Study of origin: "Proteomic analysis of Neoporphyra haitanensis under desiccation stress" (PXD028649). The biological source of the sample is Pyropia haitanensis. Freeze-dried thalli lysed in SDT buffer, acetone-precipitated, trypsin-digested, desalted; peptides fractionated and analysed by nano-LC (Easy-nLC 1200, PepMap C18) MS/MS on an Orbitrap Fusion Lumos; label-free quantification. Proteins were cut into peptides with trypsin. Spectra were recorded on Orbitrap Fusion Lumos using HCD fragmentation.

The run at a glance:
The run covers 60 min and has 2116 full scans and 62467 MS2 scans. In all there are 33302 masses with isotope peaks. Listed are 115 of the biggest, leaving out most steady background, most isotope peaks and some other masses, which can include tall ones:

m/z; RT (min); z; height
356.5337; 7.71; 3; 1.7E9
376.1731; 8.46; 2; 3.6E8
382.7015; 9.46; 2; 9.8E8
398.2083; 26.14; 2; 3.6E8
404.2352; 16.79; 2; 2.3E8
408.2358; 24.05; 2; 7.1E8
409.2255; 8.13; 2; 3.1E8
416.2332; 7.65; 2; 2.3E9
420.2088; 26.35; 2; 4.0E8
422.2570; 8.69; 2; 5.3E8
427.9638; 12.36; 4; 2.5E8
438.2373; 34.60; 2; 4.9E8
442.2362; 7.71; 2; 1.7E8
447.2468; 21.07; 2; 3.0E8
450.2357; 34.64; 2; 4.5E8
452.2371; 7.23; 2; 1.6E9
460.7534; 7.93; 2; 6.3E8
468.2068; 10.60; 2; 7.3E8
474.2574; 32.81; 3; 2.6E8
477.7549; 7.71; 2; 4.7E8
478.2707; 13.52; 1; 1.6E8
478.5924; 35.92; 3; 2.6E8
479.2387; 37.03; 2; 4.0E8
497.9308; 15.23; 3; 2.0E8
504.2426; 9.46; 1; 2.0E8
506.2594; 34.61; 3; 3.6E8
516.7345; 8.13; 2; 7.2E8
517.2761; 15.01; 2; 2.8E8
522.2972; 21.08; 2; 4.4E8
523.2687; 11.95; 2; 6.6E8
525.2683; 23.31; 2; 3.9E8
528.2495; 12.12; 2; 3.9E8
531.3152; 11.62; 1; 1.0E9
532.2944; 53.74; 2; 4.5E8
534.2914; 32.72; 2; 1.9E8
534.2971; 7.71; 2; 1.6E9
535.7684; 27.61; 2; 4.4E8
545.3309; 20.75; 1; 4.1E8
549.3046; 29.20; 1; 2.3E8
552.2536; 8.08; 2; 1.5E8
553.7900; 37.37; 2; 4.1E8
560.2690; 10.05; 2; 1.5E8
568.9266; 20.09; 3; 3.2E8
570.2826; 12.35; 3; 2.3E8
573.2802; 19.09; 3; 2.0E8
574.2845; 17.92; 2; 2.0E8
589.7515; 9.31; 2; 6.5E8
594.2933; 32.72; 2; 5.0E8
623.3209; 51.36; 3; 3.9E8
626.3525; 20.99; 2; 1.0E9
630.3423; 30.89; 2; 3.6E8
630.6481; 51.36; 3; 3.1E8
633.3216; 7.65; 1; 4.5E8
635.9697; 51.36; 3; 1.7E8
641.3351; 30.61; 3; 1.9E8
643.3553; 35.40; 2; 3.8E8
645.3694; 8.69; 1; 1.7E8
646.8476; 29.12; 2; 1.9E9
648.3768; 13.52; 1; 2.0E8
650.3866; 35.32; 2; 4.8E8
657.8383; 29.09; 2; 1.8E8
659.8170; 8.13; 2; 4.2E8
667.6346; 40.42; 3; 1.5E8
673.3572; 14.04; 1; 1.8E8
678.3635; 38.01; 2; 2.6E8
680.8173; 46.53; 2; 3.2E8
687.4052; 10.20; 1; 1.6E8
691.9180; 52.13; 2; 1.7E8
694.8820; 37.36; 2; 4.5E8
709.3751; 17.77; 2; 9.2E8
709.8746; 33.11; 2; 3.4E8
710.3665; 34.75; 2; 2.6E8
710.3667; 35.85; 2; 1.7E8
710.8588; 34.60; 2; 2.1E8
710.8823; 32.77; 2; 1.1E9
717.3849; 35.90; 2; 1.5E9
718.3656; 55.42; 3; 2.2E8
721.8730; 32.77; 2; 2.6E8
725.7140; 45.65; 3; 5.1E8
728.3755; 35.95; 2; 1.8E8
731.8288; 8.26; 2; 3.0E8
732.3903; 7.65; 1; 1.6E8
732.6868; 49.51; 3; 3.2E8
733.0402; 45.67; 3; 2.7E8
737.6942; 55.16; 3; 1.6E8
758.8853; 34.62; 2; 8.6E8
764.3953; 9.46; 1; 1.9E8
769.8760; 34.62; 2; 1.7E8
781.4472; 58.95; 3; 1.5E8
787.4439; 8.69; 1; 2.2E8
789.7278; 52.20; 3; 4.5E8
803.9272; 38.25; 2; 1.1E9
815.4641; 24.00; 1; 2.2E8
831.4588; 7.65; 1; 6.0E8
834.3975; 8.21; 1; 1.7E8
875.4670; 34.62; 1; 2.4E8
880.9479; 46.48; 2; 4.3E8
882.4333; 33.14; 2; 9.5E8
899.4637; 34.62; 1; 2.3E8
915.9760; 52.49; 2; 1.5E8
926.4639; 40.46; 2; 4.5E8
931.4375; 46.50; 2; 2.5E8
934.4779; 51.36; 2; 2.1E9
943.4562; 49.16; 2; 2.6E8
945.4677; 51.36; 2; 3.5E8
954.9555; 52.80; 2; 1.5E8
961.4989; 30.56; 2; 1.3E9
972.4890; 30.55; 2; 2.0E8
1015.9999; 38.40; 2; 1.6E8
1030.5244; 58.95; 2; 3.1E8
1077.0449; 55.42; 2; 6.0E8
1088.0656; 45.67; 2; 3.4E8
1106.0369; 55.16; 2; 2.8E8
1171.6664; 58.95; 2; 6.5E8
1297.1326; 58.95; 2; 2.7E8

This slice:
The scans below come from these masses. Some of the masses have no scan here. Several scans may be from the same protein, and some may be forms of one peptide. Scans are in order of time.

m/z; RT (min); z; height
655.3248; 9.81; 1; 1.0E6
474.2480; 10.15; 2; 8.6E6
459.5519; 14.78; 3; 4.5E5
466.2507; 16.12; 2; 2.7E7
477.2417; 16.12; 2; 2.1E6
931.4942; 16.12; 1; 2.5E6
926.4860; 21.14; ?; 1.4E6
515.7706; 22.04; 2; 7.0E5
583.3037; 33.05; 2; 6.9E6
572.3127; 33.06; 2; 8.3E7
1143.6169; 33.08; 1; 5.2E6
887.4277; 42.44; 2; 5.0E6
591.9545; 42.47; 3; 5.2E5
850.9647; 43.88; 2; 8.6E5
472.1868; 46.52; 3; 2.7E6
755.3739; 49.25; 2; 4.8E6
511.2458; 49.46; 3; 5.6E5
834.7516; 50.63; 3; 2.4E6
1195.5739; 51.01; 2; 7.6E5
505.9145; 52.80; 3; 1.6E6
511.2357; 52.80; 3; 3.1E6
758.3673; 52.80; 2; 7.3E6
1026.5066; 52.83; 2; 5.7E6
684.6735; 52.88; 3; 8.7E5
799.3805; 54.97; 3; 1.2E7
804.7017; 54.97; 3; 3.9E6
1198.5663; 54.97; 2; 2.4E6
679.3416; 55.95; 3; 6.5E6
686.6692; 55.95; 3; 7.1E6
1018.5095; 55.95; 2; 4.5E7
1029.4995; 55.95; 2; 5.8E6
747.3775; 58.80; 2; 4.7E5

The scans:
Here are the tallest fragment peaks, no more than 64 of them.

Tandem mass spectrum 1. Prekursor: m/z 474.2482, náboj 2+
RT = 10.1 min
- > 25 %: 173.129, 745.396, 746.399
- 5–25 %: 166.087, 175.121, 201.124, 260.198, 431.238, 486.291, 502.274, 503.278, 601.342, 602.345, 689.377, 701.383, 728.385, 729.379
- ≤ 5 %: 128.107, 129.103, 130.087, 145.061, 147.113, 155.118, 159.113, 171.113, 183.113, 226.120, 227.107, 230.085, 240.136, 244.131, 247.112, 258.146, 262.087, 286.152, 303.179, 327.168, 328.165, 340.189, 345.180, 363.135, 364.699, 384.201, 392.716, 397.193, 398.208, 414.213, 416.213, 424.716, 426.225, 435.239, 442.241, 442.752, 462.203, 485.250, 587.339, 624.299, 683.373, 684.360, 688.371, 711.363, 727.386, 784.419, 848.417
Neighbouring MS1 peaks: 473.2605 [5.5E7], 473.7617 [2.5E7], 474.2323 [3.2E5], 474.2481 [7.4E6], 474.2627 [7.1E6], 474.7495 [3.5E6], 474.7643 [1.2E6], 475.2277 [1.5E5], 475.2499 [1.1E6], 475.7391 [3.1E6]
Top candidate: VM(ox)NTPEIK (prob. 0.90)
Annotation: 147.113 -> y1, 260.198 -> y2, 486.291 -> y4, 587.339 -> y5, 701.383 -> y6, 848.417 -> y7, 424.716 -> y7^2, 247.112 -> b2, 462.203 -> b4, 129.103 -> y1-H2O, 130.087 -> y1-NH3, 683.373 -> y6-H2O, 684.360 -> y6-NH3, 784.419 -> y7-CH4SO, 392.716 -> y7-CH4SO^2, 183.113 -> b2-CH4SO, 624.299 -> b6-CH4SO
Likely interfering peptide: SLGSVAQQR (2+), giving 175.121 -> y1, 201.124 -> b2, 258.146 -> b3, 303.179 -> y2, 345.180 -> b4, 431.238 -> y3, 502.274 -> y4, 601.342 -> y5, 688.371 -> y6, 745.396 -> y7

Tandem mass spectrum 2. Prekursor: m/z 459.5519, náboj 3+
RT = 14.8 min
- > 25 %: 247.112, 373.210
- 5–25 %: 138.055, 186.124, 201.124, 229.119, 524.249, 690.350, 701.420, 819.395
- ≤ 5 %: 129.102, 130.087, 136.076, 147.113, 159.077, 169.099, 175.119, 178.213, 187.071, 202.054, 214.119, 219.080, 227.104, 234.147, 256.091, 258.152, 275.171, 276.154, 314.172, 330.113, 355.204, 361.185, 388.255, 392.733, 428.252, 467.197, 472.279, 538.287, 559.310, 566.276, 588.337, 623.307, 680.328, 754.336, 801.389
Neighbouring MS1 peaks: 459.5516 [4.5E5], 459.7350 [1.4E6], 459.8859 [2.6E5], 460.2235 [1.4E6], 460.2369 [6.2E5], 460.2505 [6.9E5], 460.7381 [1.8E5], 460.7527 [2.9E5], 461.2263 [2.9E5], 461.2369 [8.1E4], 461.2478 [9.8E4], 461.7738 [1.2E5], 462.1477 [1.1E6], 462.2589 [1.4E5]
Top candidate: GSNHAVMGVYADR (prob. 0.90)
Annotation: 175.119 -> y1, 361.185 -> y3, 524.249 -> y4, 623.307 -> y5, 680.328 -> y6, 467.197 -> b5, 566.276 -> b6, 754.336 -> b8, 136.076 -> imm. Y

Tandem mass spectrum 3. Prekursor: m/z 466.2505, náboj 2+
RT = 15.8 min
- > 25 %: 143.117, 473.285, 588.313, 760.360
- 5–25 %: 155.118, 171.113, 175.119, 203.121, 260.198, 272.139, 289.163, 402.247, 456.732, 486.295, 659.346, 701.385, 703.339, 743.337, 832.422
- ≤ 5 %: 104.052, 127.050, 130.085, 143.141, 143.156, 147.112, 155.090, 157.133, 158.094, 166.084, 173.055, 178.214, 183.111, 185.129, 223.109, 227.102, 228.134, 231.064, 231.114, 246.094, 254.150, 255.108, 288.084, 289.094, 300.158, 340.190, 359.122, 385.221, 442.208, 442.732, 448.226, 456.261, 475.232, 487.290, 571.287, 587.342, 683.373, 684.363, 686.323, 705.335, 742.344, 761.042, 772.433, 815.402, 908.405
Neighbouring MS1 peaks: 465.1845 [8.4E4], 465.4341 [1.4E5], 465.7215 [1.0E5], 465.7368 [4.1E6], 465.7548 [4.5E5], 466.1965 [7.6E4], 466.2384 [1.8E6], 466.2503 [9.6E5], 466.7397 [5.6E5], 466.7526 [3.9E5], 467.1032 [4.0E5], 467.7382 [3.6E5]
Against scan 1, the neutral mass is about 16.00 Da lighter. The peaks in common include that scan's y1, y2, y4, y5 and y6. Moved by the same mass: scan 1's b2 to 231.114, y7 to 832.422.
Top candidate: VMNTPEIK (prob. 0.90)
Annotation: 147.112 -> y1, 260.198 -> y2, 486.295 -> y4, 587.342 -> y5, 701.385 -> y6, 832.422 -> y7, 231.114 -> b2, 130.085 -> y1-NH3, 683.373 -> y6-H2O, 684.363 -> y6-NH3, 815.402 -> y7-NH3, 203.121 -> a2, 104.052 -> imm. M

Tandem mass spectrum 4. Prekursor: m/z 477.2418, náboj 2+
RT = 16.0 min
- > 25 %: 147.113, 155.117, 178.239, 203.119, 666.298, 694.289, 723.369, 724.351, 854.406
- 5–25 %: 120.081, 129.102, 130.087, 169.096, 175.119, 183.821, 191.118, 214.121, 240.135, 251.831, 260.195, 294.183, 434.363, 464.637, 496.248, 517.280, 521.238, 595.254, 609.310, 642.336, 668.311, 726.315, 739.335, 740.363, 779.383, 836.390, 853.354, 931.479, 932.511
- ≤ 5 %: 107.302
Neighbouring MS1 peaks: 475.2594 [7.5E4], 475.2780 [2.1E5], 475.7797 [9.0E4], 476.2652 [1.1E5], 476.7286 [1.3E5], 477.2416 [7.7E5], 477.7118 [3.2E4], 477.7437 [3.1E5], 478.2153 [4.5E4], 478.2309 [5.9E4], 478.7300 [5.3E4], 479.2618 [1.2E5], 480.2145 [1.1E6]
Relative to scan 3, this peptide measures about 21.98 Da heavier. Shared peaks include scan 3's y1 and y2. Shifted by that mass: that scan's y5 to 609.310, y6 to 723.369, y7 to 854.406.
Top candidate: VMNTPEIK with a sodium ion in place of a proton (+21.982 Da) (unlocalised) (prob. 0.90)
Annotation: 147.113 -> y1, 260.195 -> y2, 609.310 -> y5, 723.369 -> y6, 854.406 -> y7, 694.289 -> b6, 129.102 -> y1-H2O, 130.087 -> y1-NH3, 836.390 -> y7-H2O, 203.119 -> a2

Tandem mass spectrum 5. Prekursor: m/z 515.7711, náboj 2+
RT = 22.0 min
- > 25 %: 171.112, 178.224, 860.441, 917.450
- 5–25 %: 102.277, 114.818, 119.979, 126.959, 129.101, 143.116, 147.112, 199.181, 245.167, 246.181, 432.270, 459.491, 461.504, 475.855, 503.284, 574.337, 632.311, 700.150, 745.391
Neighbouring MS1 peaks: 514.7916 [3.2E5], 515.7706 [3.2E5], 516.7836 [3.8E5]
Top candidate: LGDGNAAWVK (prob. 0.99)
Annotation: 147.112 -> y1, 246.181 -> y2, 574.337 -> y5, 745.391 -> y7, 860.441 -> y8, 917.450 -> y9, 171.112 -> b2, 129.101 -> y1-H2O, 143.116 -> a2

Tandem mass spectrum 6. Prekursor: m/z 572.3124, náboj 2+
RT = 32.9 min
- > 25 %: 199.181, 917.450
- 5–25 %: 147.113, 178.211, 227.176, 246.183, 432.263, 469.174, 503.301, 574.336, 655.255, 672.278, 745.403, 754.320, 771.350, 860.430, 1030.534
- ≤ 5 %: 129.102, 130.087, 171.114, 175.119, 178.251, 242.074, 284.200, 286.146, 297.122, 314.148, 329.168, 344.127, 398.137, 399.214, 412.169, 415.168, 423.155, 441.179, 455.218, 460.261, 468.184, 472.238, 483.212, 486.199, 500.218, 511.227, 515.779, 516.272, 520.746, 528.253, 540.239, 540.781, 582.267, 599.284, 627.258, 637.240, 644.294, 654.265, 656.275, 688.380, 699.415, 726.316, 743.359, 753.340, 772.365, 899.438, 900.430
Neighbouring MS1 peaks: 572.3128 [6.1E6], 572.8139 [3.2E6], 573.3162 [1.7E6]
Compared with scan 5, this peptide measures about 113.08 Da heavier. The peaks in common include that scan's y1, y2, y5, y7, y8 and y9. Shifted by that mass: that scan's b2 to 284.200 (b3 here).
Top candidate: LLGDGNAAWVK (prob. 0.99)
Annotation: 147.113 -> y1, 246.183 -> y2, 432.263 -> y3, 503.301 -> y4, 574.336 -> y5, 688.380 -> y6, 745.403 -> y7, 860.430 -> y8, 917.450 -> y9, 1030.534 -> y10, 515.779 -> y10^2, 227.176 -> b2, 284.200 -> b3, 129.102 -> y1-H2O, 130.087 -> y1-NH3, 899.438 -> y9-H2O, 900.430 -> y9-NH3, 199.181 -> a2, 171.114 -> internal LG, 314.148 -> internal GNAA

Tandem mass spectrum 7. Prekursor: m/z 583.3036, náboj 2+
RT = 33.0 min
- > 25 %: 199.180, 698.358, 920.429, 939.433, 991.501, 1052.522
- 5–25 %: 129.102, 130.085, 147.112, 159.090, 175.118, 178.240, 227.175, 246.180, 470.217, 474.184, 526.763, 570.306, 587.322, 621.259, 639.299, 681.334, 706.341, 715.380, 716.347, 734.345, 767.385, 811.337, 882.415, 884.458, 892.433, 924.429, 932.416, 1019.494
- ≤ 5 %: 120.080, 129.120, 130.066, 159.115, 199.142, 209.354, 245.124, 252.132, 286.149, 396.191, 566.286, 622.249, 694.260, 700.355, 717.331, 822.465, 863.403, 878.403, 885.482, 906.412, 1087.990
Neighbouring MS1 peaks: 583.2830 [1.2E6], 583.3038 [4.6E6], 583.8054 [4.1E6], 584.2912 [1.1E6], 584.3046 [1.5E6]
Compared with scan 6, the neutral mass is about 21.98 Da heavier. The peaks in common include that scan's b2, y1 and y2. Shifted by that mass, divided by the ion's charge: that scan's y8 to 882.415, y9 to 939.433, y10 to 1052.522, y10^2 to 526.763.
Top candidate: LLGDGNAAWVK, carrying a sodium ion in place of a proton (+21.982 Da) at an undetermined site (prob. 0.90)
Annotation: 147.112 -> y1, 246.180 -> y2, 882.415 -> y8, 939.433 -> y9, 470.217 -> y9^2, 1052.522 -> y10, 526.763 -> y10^2, 227.175 -> b2, 734.345 -> b8, 920.429 -> b9, 1019.494 -> b10, 129.102 -> y1-H2O, 130.085 -> y1-NH3, 716.347 -> b8-H2O, 717.331 -> b8-NH3, 199.180 -> a2, 892.433 -> a9, 991.501 -> a10, 159.090 -> imm. W

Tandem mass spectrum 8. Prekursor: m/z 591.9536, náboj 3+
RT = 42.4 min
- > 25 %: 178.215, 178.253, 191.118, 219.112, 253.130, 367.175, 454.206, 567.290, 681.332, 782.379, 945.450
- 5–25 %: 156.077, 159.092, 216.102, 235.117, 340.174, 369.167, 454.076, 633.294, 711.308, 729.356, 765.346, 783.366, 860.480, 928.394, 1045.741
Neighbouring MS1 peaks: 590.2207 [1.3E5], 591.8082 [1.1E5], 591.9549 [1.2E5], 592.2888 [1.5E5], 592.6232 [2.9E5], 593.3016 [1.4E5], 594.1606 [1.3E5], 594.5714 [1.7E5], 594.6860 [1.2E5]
Top candidate: AFLEDGPVYTNISGGPH (prob. 0.99)
Annotation: 156.077 -> y1, 253.130 -> y2, 367.175 -> y4, 454.206 -> y5, 567.290 -> y6, 681.332 -> y7, 782.379 -> y8, 945.450 -> y9, 219.112 -> b2, 633.294 -> b6, 235.117 -> y2-H2O, 765.346 -> y8-NH3, 191.118 -> a2

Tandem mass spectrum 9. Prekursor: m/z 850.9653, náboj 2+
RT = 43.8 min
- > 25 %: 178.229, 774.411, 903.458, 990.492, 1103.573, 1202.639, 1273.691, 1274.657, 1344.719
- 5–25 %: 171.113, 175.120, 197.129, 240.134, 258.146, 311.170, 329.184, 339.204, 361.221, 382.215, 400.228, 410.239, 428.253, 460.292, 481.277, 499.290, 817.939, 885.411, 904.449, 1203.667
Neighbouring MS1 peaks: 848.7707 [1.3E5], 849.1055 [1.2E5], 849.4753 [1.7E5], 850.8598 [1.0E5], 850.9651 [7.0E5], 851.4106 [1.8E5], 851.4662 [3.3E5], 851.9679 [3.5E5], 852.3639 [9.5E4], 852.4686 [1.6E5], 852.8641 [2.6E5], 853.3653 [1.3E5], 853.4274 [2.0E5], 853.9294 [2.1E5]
Top candidate: VASVAAVLSEGQEVSVR (prob. 0.99)
Annotation: 175.120 -> y1, 361.221 -> y3, 460.292 -> y4, 774.411 -> y7, 903.458 -> y8, 990.492 -> y9, 1103.573 -> y10, 1202.639 -> y11, 1273.691 -> y12, 1344.719 -> y13, 171.113 -> b2, 258.146 -> b3, 428.253 -> b5, 499.290 -> b6, 240.134 -> b3-H2O, 339.204 -> b4-H2O, 410.239 -> b5-H2O, 481.277 -> b6-H2O, 329.184 -> internal ASVA

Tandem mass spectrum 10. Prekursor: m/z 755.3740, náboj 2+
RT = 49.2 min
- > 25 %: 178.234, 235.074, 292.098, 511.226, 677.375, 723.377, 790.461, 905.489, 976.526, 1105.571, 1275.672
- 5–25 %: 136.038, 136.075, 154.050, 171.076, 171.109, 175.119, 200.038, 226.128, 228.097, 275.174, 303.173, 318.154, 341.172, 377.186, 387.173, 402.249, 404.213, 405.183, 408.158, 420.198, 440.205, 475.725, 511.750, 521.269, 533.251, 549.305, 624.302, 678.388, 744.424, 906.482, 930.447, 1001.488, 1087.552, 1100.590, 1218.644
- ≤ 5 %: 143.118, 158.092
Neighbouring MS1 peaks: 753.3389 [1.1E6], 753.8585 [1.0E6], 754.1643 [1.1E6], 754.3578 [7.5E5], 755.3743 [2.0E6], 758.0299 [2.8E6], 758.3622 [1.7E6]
Top candidate: SM(ox)GLEADLGAFGGIR (prob. 0.99)
Annotation: 175.119 -> y1, 402.249 -> y4, 677.375 -> y7, 790.461 -> y8, 905.489 -> y9, 976.526 -> y10, 1105.571 -> y11, 1218.644 -> y12, 1275.672 -> y13, 235.074 -> b2, 292.098 -> b3, 405.183 -> b4, 158.092 -> y1-NH3, 1087.552 -> y11-H2O, 171.076 -> b2-CH4SO, 228.097 -> b3-CH4SO, 387.173 -> b4-H2O, 377.186 -> a4, 723.377 -> prec-CH4SO^2

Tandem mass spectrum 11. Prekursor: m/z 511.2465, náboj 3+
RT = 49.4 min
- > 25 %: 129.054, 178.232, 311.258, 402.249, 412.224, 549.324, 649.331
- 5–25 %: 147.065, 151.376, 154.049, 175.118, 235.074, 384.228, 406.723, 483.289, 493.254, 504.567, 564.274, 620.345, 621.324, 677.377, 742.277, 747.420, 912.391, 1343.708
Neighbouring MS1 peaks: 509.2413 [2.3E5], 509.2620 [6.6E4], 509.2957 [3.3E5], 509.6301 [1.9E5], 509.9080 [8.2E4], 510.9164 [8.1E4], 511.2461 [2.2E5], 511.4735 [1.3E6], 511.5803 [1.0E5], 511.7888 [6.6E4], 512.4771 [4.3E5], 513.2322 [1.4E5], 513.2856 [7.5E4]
Compared with scan 10, the neutral mass is about 21.98 Da heavier. Shared peaks include scan 10's b2, y1, y4 and y7.
Top candidate: SM(ox)GLEADLGAFGGIR and a sodium ion in place of a proton (+21.982 Da), position not fixed by the fragments (prob. 0.90)
Annotation: 175.118 -> y1, 402.249 -> y4, 549.324 -> y5, 620.345 -> y6, 677.377 -> y7, 564.274 -> y11^2, 649.331 -> y13^2, 235.074 -> b2, 742.277 -> b7, 912.391 -> b9

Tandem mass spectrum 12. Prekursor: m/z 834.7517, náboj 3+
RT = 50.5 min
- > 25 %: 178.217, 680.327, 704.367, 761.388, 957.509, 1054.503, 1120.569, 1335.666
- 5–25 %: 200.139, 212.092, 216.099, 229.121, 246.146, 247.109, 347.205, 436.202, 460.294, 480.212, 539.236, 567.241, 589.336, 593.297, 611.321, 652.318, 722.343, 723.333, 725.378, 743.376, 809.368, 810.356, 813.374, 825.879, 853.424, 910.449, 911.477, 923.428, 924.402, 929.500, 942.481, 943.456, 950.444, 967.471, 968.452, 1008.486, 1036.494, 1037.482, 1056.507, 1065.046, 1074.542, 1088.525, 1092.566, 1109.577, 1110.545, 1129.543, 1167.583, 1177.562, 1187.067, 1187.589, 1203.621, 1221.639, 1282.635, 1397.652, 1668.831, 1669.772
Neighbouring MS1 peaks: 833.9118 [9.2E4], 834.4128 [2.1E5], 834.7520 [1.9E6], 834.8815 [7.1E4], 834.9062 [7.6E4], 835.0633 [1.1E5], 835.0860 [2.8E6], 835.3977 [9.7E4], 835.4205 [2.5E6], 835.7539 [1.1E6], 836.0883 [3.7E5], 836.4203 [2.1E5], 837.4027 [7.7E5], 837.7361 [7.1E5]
Top candidate: KAFLEDGPVYTNISGGPHMIENL (prob. 0.99)
Annotation: 246.146 -> y2, 853.424 -> y7, 910.449 -> y8, 967.471 -> y9, 1054.503 -> y10, 1167.583 -> y11, 1187.589 -> y22^2, 200.139 -> b2, 347.205 -> b3, 460.294 -> b4, 589.336 -> b5, 704.367 -> b6, 761.388 -> b7, 957.509 -> b9, 1120.569 -> b10, 1221.639 -> b11, 611.321 -> b11^2, 1335.666 -> b12, 942.481 -> b18^2, 229.121 -> y2-NH3, 950.444 -> y9-NH3, 1036.494 -> y10-H2O, 1037.482 -> y10-NH3, 743.376 -> b7-H2O, 1203.621 -> b11-H2O, 1177.562 -> b22-NH3^2, 216.099 -> internal TN

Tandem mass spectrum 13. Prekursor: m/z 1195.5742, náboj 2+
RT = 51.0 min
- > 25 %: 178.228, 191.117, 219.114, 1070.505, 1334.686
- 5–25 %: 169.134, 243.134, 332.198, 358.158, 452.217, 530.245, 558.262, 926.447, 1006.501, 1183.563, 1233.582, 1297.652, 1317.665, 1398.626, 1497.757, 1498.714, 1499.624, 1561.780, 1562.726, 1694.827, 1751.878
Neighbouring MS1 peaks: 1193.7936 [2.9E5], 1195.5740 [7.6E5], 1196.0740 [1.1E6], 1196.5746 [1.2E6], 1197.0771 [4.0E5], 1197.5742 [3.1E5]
Compared with scan 8, this peptide measures about 616.29 Da heavier. The peaks in common include that scan's b2. Moved by the same mass: scan 8's y5 to 1070.505 (y10 here), y6 to 1183.563 (y11 here).
Top candidate: AFLEDGPVYTNISGGPHM(ox)IENL (prob. 0.60)
Annotation: 926.447 -> y8, 1070.505 -> y10, 1183.563 -> y11, 219.114 -> b2, 332.198 -> b3, 358.158 -> y3-NH3, 1006.501 -> y10-CH4SO, 558.262 -> b5-H2O, 191.117 -> a2

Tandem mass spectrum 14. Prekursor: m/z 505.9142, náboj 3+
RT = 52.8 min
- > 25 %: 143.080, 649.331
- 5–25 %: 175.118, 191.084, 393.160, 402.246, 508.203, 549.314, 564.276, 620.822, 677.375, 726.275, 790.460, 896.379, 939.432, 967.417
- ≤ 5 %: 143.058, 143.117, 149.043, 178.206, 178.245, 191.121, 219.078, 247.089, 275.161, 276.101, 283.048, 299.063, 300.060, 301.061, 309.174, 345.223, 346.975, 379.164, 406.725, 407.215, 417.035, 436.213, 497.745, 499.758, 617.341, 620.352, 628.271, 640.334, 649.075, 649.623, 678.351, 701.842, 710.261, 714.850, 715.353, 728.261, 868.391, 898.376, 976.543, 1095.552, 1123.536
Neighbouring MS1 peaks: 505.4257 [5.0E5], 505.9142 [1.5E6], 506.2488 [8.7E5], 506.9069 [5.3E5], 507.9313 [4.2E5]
Relative to scan 11, the neutral mass is about 16.00 Da lighter. The peaks in common include scan 11's y1, y4, y5, y6, y7, y11^2 and y13^2. Shifted by that mass: that scan's b2 to 219.078, b7 to 726.275, b9 to 896.379.
Top candidate: SMGLEADLGAFGGIR + a sodium ion in place of a proton (+21.982 Da) (site open) (prob. 0.90)
Annotation: 175.118 -> y1, 345.223 -> y3, 402.246 -> y4, 549.314 -> y5, 275.161 -> y5^2, 620.352 -> y6, 677.375 -> y7, 790.460 -> y8, 499.758 -> y10^2, 564.276 -> y11^2, 620.822 -> y12^2, 649.331 -> y13^2, 714.850 -> y14^2, 219.078 -> b2, 276.101 -> b3, 726.275 -> b7, 896.379 -> b9, 967.417 -> b10, 191.084 -> a2, 715.353 -> y14^2 M+1

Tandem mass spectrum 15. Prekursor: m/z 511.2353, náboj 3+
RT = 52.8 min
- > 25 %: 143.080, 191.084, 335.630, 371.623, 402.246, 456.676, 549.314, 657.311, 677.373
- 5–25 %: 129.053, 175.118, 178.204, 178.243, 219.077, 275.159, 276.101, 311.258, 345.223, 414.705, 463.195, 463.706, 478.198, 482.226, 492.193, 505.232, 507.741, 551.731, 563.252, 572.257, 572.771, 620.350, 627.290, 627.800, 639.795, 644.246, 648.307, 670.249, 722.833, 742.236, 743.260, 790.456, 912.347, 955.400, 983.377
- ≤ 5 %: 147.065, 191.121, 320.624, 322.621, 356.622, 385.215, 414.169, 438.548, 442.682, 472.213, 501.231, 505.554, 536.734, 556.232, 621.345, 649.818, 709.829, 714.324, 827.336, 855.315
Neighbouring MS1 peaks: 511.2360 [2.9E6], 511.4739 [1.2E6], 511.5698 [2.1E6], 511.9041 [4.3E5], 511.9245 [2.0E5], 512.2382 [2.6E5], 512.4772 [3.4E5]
Against scan 14, this peptide measures about 15.96 Da heavier. The peaks in common include scan 14's y1, y3, y4, y5, y5^2, y6, y7 and y8. Moved by the same mass, divided by the ion's charge: that scan's b7 to 742.236, b9 to 912.347, b10 to 983.377, y10^2 to 507.741, y11^2 to 572.257.
Top candidate: SMGLEADLGAFGGIR, carrying a calcium ion in place of two protons (+37.947 Da) at an undetermined site (prob. 0.90)
Annotation: 175.118 -> y1, 345.223 -> y3, 402.246 -> y4, 549.314 -> y5, 275.159 -> y5^2, 620.350 -> y6, 677.373 -> y7, 790.456 -> y8, 472.213 -> y9^2, 507.741 -> y10^2, 572.257 -> y11^2, 657.311 -> y13^2, 722.833 -> y14^2, 482.226 -> y14^3, 219.077 -> b2, 276.101 -> b3, 742.236 -> b7, 855.315 -> b8, 912.347 -> b9, 983.377 -> b10, 385.215 -> y4-NH3, 463.706 -> y9-NH3^2, 563.252 -> y11-H2O^2, 648.307 -> y13-H2O^2, 714.324 -> y14-NH3^2, 191.084 -> a2, 505.232 -> prec-H2O^3, 505.554 -> prec-NH3^3

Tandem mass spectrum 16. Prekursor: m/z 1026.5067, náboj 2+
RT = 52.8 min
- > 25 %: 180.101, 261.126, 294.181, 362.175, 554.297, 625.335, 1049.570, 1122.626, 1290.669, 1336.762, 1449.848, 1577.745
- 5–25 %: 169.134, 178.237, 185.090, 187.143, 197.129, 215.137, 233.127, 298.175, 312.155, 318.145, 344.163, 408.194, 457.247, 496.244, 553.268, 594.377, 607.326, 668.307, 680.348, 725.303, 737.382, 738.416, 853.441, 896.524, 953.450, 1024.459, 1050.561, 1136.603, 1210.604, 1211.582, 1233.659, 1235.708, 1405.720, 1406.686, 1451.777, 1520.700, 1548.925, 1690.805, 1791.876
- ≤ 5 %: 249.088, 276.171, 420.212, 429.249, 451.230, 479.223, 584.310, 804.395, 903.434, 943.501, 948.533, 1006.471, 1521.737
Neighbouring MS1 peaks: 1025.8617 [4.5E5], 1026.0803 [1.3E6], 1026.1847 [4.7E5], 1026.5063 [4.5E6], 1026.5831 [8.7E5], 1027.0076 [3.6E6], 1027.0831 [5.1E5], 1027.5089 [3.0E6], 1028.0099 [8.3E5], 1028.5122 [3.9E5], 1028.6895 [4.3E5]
Top candidate: LM(ox)TLGDDGPSPVDIAPYFK (prob. 0.99)
Annotation: 294.181 -> y2, 457.247 -> y3, 554.297 -> y4, 625.335 -> y5, 738.416 -> y6, 853.441 -> y7, 1049.570 -> y9, 1136.603 -> y10, 1233.659 -> y11, 1290.669 -> y12, 1405.720 -> y13, 1520.700 -> y14, 1577.745 -> y15, 1690.805 -> y16, 1791.876 -> y17, 261.126 -> b2, 362.175 -> b3, 276.171 -> y2-H2O, 197.129 -> b2-CH4SO, 298.175 -> b3-CH4SO, 344.163 -> b3-H2O, 233.127 -> a2, 185.090 -> internal PS, 187.143 -> internal TL-CO, 215.137 -> internal TL, 249.088 -> internal M(ox)T, 312.155 -> internal PVD, 408.194 -> internal PYF

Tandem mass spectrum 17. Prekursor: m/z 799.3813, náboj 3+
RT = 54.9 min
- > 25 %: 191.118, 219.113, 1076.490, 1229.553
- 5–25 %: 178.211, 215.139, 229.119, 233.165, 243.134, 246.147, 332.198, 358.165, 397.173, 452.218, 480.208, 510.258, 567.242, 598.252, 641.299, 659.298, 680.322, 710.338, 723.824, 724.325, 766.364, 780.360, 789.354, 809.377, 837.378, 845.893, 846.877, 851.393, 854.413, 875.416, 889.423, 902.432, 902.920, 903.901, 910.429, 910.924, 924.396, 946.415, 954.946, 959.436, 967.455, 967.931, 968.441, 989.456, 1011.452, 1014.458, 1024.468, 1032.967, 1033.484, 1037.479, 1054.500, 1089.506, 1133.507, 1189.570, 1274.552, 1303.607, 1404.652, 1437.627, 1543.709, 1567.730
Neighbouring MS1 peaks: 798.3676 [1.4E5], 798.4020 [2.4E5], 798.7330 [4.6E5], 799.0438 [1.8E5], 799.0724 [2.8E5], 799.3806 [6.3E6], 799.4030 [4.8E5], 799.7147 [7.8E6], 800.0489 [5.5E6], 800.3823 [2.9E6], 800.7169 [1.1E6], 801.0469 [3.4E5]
Against scan 8, the neutral mass is about 622.28 Da heavier. Recurring here: scan 8's b2. Shifted by that mass: that scan's y2 to 875.416 (y7 here), y4 to 989.456 (y9 here), y5 to 1076.490 (y10 here), y6 to 1189.570 (y11 here), y7 to 1303.607 (y12 here).
Top candidate: AFLEDGPVYTNISGGPHMIENL and a sodium ion in place of a proton (+21.982 Da), position not fixed by the fragments (prob. 0.90)
Annotation: 246.147 -> y2, 397.173 -> y3, 510.258 -> y4, 641.299 -> y5, 875.416 -> y7, 989.456 -> y9, 1076.490 -> y10, 1189.570 -> y11, 1303.607 -> y12, 1404.652 -> y13, 1567.730 -> y14, 910.924 -> y17^2, 968.441 -> y18^2, 1032.967 -> y19^2, 1089.506 -> y20^2, 219.113 -> b2, 332.198 -> b3, 229.119 -> y2-NH3, 902.432 -> y17-NH3^2, 959.436 -> y18-H2O^2, 1024.468 -> y19-NH3^2, 191.118 -> a2, 215.139 -> internal LE-CO, 243.134 -> internal LE, 358.165 -> internal LED

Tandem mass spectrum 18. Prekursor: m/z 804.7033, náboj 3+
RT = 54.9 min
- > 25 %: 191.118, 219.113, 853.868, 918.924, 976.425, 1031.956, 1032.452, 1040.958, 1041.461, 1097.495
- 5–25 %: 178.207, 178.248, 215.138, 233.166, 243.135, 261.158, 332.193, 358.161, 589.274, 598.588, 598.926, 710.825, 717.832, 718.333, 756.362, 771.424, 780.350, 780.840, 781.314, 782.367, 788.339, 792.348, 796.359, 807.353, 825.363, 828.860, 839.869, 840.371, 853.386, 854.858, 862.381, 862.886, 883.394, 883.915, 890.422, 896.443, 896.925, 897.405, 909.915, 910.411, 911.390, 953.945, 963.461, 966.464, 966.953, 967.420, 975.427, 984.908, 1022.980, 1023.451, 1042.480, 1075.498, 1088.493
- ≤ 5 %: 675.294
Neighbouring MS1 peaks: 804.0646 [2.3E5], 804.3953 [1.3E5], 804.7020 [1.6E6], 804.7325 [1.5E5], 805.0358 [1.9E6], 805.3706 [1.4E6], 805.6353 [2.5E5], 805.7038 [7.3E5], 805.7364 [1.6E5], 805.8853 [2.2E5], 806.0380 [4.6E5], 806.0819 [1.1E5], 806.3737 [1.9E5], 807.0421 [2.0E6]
Top candidate: none found

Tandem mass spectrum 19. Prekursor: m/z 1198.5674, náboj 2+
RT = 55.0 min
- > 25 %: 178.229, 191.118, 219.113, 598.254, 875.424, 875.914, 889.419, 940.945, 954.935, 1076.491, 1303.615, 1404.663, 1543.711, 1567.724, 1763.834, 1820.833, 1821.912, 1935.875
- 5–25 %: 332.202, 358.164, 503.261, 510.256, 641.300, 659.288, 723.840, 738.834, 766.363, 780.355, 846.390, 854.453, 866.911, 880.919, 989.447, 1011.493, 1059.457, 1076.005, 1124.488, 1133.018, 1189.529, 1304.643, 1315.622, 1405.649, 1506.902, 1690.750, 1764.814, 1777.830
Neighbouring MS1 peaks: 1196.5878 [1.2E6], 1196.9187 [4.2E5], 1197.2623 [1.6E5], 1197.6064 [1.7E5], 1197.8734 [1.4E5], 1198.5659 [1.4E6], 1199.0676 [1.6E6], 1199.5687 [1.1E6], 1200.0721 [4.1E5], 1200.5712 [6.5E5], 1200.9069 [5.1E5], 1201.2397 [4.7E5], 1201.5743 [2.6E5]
The same neutral mass and time as scan 17, whose y4, y5, y7, y9, y10, y12, y13 and y14 are here too. So it is probably the same peptide, though this scan can't settle it alone.
Top candidate: no peptide assigned

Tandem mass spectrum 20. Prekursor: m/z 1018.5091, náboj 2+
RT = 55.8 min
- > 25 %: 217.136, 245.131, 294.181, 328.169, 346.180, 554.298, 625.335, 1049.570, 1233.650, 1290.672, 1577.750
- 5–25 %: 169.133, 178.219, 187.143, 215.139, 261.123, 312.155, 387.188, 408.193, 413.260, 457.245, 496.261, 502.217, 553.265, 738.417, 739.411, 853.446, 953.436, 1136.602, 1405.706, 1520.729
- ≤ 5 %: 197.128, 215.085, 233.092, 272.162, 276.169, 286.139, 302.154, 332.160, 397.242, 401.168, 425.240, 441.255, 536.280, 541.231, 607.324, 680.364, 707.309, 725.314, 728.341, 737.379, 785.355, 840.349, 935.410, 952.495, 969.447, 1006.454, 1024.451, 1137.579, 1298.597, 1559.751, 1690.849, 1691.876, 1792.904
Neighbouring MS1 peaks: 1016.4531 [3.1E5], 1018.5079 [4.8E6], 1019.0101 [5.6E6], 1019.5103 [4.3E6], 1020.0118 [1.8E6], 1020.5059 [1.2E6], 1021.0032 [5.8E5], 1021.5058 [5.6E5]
Relative to scan 16, the neutral mass is about 16.00 Da lighter. Recurring here: that scan's y7, y9, y10, y11, y12, y13, y14 and y15. Moved by the same mass: scan 16's b2 to 245.131, b3 to 346.180.
Top candidate: LMTLGDDGPSPVDIAPYFK (prob. 0.99)
Annotation: 294.181 -> y2, 457.245 -> y3, 554.298 -> y4, 625.335 -> y5, 738.417 -> y6, 853.446 -> y7, 1049.570 -> y9, 1136.602 -> y10, 1233.650 -> y11, 1290.672 -> y12, 1405.706 -> y13, 1520.729 -> y14, 1577.750 -> y15, 1690.849 -> y16, 245.131 -> b2, 346.180 -> b3, 1298.597 -> b13, 276.169 -> y2-H2O, 1559.751 -> y15-H2O, 328.169 -> b3-H2O, 441.255 -> b4-H2O, 785.355 -> b8-H2O, 217.136 -> a2, 169.133 -> internal PV-CO, 187.143 -> internal TL-CO, 197.128 -> internal PV, 215.139 -> internal TL, 261.123 -> internal PY, 272.162 -> internal TLG, 286.139 -> internal LGD, 312.155 -> internal PVD, 332.160 -> internal APY, 387.188 -> internal TLGD, 401.168 -> internal LGDD, 408.193 -> internal PYF, 425.240 -> internal PVDI

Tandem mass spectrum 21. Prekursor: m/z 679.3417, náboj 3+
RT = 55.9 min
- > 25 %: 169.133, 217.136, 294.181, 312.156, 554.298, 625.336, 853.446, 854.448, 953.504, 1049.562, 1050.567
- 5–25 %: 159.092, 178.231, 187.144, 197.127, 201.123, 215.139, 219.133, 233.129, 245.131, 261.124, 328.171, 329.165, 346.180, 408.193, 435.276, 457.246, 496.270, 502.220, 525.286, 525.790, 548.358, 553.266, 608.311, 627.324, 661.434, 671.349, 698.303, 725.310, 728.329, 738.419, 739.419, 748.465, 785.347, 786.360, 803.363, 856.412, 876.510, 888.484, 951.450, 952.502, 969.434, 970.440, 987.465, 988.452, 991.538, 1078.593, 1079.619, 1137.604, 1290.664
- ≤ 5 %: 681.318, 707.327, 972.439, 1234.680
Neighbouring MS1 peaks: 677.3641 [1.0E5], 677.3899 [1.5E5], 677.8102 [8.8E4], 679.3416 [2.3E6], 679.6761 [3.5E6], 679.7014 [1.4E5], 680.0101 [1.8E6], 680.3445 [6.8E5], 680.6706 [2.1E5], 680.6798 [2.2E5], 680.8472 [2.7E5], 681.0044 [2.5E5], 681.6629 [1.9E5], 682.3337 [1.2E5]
Same neutral mass as scan 20, at another charge and at about the same time. The peaks in common include that scan's y2, y3, y4, y5, y6, y7, y9 and y12.
Top candidate: LMTLGDDGPSPVDIAPYFK (prob. 0.99)
Annotation: 294.181 -> y2, 457.246 -> y3, 554.298 -> y4, 625.336 -> y5, 738.419 -> y6, 853.446 -> y7, 952.502 -> y8, 1049.562 -> y9, 525.286 -> y9^2, 1290.664 -> y12, 245.131 -> b2, 346.180 -> b3, 803.363 -> b8, 608.311 -> y5-NH3, 328.171 -> b3-H2O, 728.329 -> b7-H2O, 785.347 -> b8-H2O, 969.434 -> b10-H2O, 217.136 -> a2, 169.133 -> internal PV-CO, 187.144 -> internal TL-CO, 197.127 -> internal PV, 215.139 -> internal TL, 233.129 -> internal PY-CO, 261.124 -> internal PY, 312.156 -> internal PVD, 408.193 -> internal PYF

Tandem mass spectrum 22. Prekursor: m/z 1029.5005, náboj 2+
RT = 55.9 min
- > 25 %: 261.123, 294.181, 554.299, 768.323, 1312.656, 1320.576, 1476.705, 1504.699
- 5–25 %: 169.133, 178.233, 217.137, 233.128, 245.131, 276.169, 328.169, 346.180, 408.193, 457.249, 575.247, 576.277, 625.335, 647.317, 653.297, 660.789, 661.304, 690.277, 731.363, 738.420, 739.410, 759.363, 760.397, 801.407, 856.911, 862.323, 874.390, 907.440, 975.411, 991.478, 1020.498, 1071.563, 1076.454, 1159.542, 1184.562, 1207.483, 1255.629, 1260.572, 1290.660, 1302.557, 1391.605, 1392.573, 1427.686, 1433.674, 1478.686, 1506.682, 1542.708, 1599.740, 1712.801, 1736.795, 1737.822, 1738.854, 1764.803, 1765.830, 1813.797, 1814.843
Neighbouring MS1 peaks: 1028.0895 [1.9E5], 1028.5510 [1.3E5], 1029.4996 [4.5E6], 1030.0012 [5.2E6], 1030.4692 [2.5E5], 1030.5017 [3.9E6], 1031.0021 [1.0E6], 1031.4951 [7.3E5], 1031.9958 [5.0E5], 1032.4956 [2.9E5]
Relative to scan 20, the neutral mass is about 21.98 Da heavier. Recurring here: that scan's b2, b3, y2, y3, y4, y5 and y6. Moved by the same mass: that scan's b13 to 1320.576, y9 to 1071.563, y11 to 1255.629, y12 to 1312.656, y13 to 1427.686.
Top candidate: LMTLGDDGPSPVDIAPYFK with a sodium ion in place of a proton (+21.982 Da) (unlocalised) (prob. 0.90)
Annotation: 294.181 -> y2, 457.249 -> y3, 554.299 -> y4, 625.335 -> y5, 738.420 -> y6, 1071.563 -> y9, 1255.629 -> y11, 1312.656 -> y12, 1427.686 -> y13, 1542.708 -> y14, 1599.740 -> y15, 1712.801 -> y16, 856.911 -> y16^2, 907.440 -> y17^2, 245.131 -> b2, 346.180 -> b3, 1320.576 -> b13, 1433.674 -> b14, 1504.699 -> b15, 1764.803 -> b17, 276.169 -> y2-H2O, 328.169 -> b3-H2O, 1302.557 -> b13-H2O, 217.137 -> a2, 1476.705 -> a15, 1020.498 -> prec-H2O^2, 233.128 -> internal PY-CO, 261.123 -> internal PY, 408.193 -> internal PYF

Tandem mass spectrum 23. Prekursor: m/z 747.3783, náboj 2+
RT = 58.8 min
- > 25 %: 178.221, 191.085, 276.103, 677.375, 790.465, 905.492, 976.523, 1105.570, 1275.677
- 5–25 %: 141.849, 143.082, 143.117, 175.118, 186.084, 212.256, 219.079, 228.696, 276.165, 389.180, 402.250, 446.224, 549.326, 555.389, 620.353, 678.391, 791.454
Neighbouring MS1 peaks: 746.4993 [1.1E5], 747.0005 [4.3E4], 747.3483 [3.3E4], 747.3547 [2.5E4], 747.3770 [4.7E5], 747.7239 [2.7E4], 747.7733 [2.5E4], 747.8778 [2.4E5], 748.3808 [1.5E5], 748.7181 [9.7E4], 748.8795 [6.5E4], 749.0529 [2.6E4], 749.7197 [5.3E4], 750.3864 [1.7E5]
Against scan 10, the neutral mass is about 15.99 Da lighter. Shared peaks include scan 10's y1, y4, y7, y8, y9, y10, y11 and y13. Moved by the same mass: that scan's b2 to 219.079, b3 to 276.103.
Top candidate: SMGLEADLGAFGGIR (prob. 0.99)
Annotation: 175.118 -> y1, 402.250 -> y4, 620.353 -> y6, 677.375 -> y7, 790.465 -> y8, 905.492 -> y9, 976.523 -> y10, 1105.570 -> y11, 1275.677 -> y13, 219.079 -> b2, 276.103 -> b3, 389.180 -> b4, 191.085 -> a2

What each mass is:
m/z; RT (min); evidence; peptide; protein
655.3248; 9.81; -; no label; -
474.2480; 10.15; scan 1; VM(ox)NTPEIK; PrxR (A0A0A7U1B7)
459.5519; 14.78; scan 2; GSNHAVMGVYADR; Uncharacterized protein (A0ACC3CHT5)
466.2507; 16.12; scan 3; VMNTPEIK; PrxR (A0A0A7U1B7)
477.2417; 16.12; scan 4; VMNTPEIK with a sodium ion in place of a proton (+21.982 Da) (unlocalised); PrxR (A0A0A7U1B7)
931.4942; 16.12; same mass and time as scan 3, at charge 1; VMNTPEIK; PrxR (A0A0A7U1B7)
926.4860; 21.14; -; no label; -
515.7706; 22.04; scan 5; LGDGNAAWVK; PrxR (A0A0A7U1B7)
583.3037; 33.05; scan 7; LLGDGNAAWVK and a sodium ion in place of a proton (+21.982 Da), position not fixed by the fragments; PrxR (A0A0A7U1B7)
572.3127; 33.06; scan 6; LLGDGNAAWVK; PrxR (A0A0A7U1B7)
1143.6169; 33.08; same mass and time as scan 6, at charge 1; LLGDGNAAWVK; PrxR (A0A0A7U1B7)
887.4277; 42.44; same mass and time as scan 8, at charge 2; AFLEDGPVYTNISGGPH; PrxR (A0A0A7U1B7)
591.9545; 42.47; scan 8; AFLEDGPVYTNISGGPH; PrxR (A0A0A7U1B7)
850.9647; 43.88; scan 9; VASVAAVLSEGQEVSVR; Uncharacterized protein (A0ACC3BJ22)
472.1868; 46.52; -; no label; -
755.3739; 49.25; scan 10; SM(ox)GLEADLGAFGGIR; PrxR (A0A0A7U1B7)
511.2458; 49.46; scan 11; SM(ox)GLEADLGAFGGIR with a sodium ion in place of a proton (+21.982 Da); the site is not settled; PrxR (A0A0A7U1B7)
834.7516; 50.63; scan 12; KAFLEDGPVYTNISGGPHMIENL; PrxR (A0A0A7U1B7)
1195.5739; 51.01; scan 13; AFLEDGPVYTNISGGPHM(ox)IENL (uncertain); PrxR (A0A0A7U1B7), if the peptide is right
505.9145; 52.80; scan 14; SMGLEADLGAFGGIR with a sodium ion in place of a proton (+21.982 Da); the site is not settled; PrxR (A0A0A7U1B7)
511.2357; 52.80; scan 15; SMGLEADLGAFGGIR plus a calcium ion in place of two protons (+37.947 Da), site not determined; PrxR (A0A0A7U1B7)
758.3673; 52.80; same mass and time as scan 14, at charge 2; SMGLEADLGAFGGIR with a sodium ion in place of a proton (+21.982 Da) (unlocalised); PrxR (A0A0A7U1B7)
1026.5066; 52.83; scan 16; LM(ox)TLGDDGPSPVDIAPYFK; PrxR (A0A0A7U1B7)
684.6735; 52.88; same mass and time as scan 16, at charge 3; LM(ox)TLGDDGPSPVDIAPYFK; PrxR (A0A0A7U1B7)
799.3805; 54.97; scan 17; AFLEDGPVYTNISGGPHMIENL and a sodium ion in place of a proton (+21.982 Da), position not fixed by the fragments; PrxR (A0A0A7U1B7)
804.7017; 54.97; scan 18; no label; -
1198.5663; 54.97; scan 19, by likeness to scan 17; AFLEDGPVYTNISGGPHMIENL + a sodium ion in place of a proton (+21.982 Da) (site open); PrxR (A0A0A7U1B7)
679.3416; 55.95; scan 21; LMTLGDDGPSPVDIAPYFK; PrxR (A0A0A7U1B7)
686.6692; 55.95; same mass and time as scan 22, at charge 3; LMTLGDDGPSPVDIAPYFK + a sodium ion in place of a proton (+21.982 Da) (site open); PrxR (A0A0A7U1B7)
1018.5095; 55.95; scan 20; LMTLGDDGPSPVDIAPYFK; PrxR (A0A0A7U1B7)
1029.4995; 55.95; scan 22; LMTLGDDGPSPVDIAPYFK with a sodium ion in place of a proton (+21.982 Da); the site is not settled; PrxR (A0A0A7U1B7)
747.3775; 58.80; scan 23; SMGLEADLGAFGGIR; PrxR (A0A0A7U1B7)

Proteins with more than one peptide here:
- Scans 1, 3, 4, 5, 6, 7, 8, 10, 11, 12, 14, 15, 16, 17, 20, 21, 22 and 23: 8 peptides of PrxR (A0A0A7U1B7, Pyropia haitanensis). These scans cover residues 16-34, 92-125 and 140-162 of its 162 residues. Scan 13 may belong here too.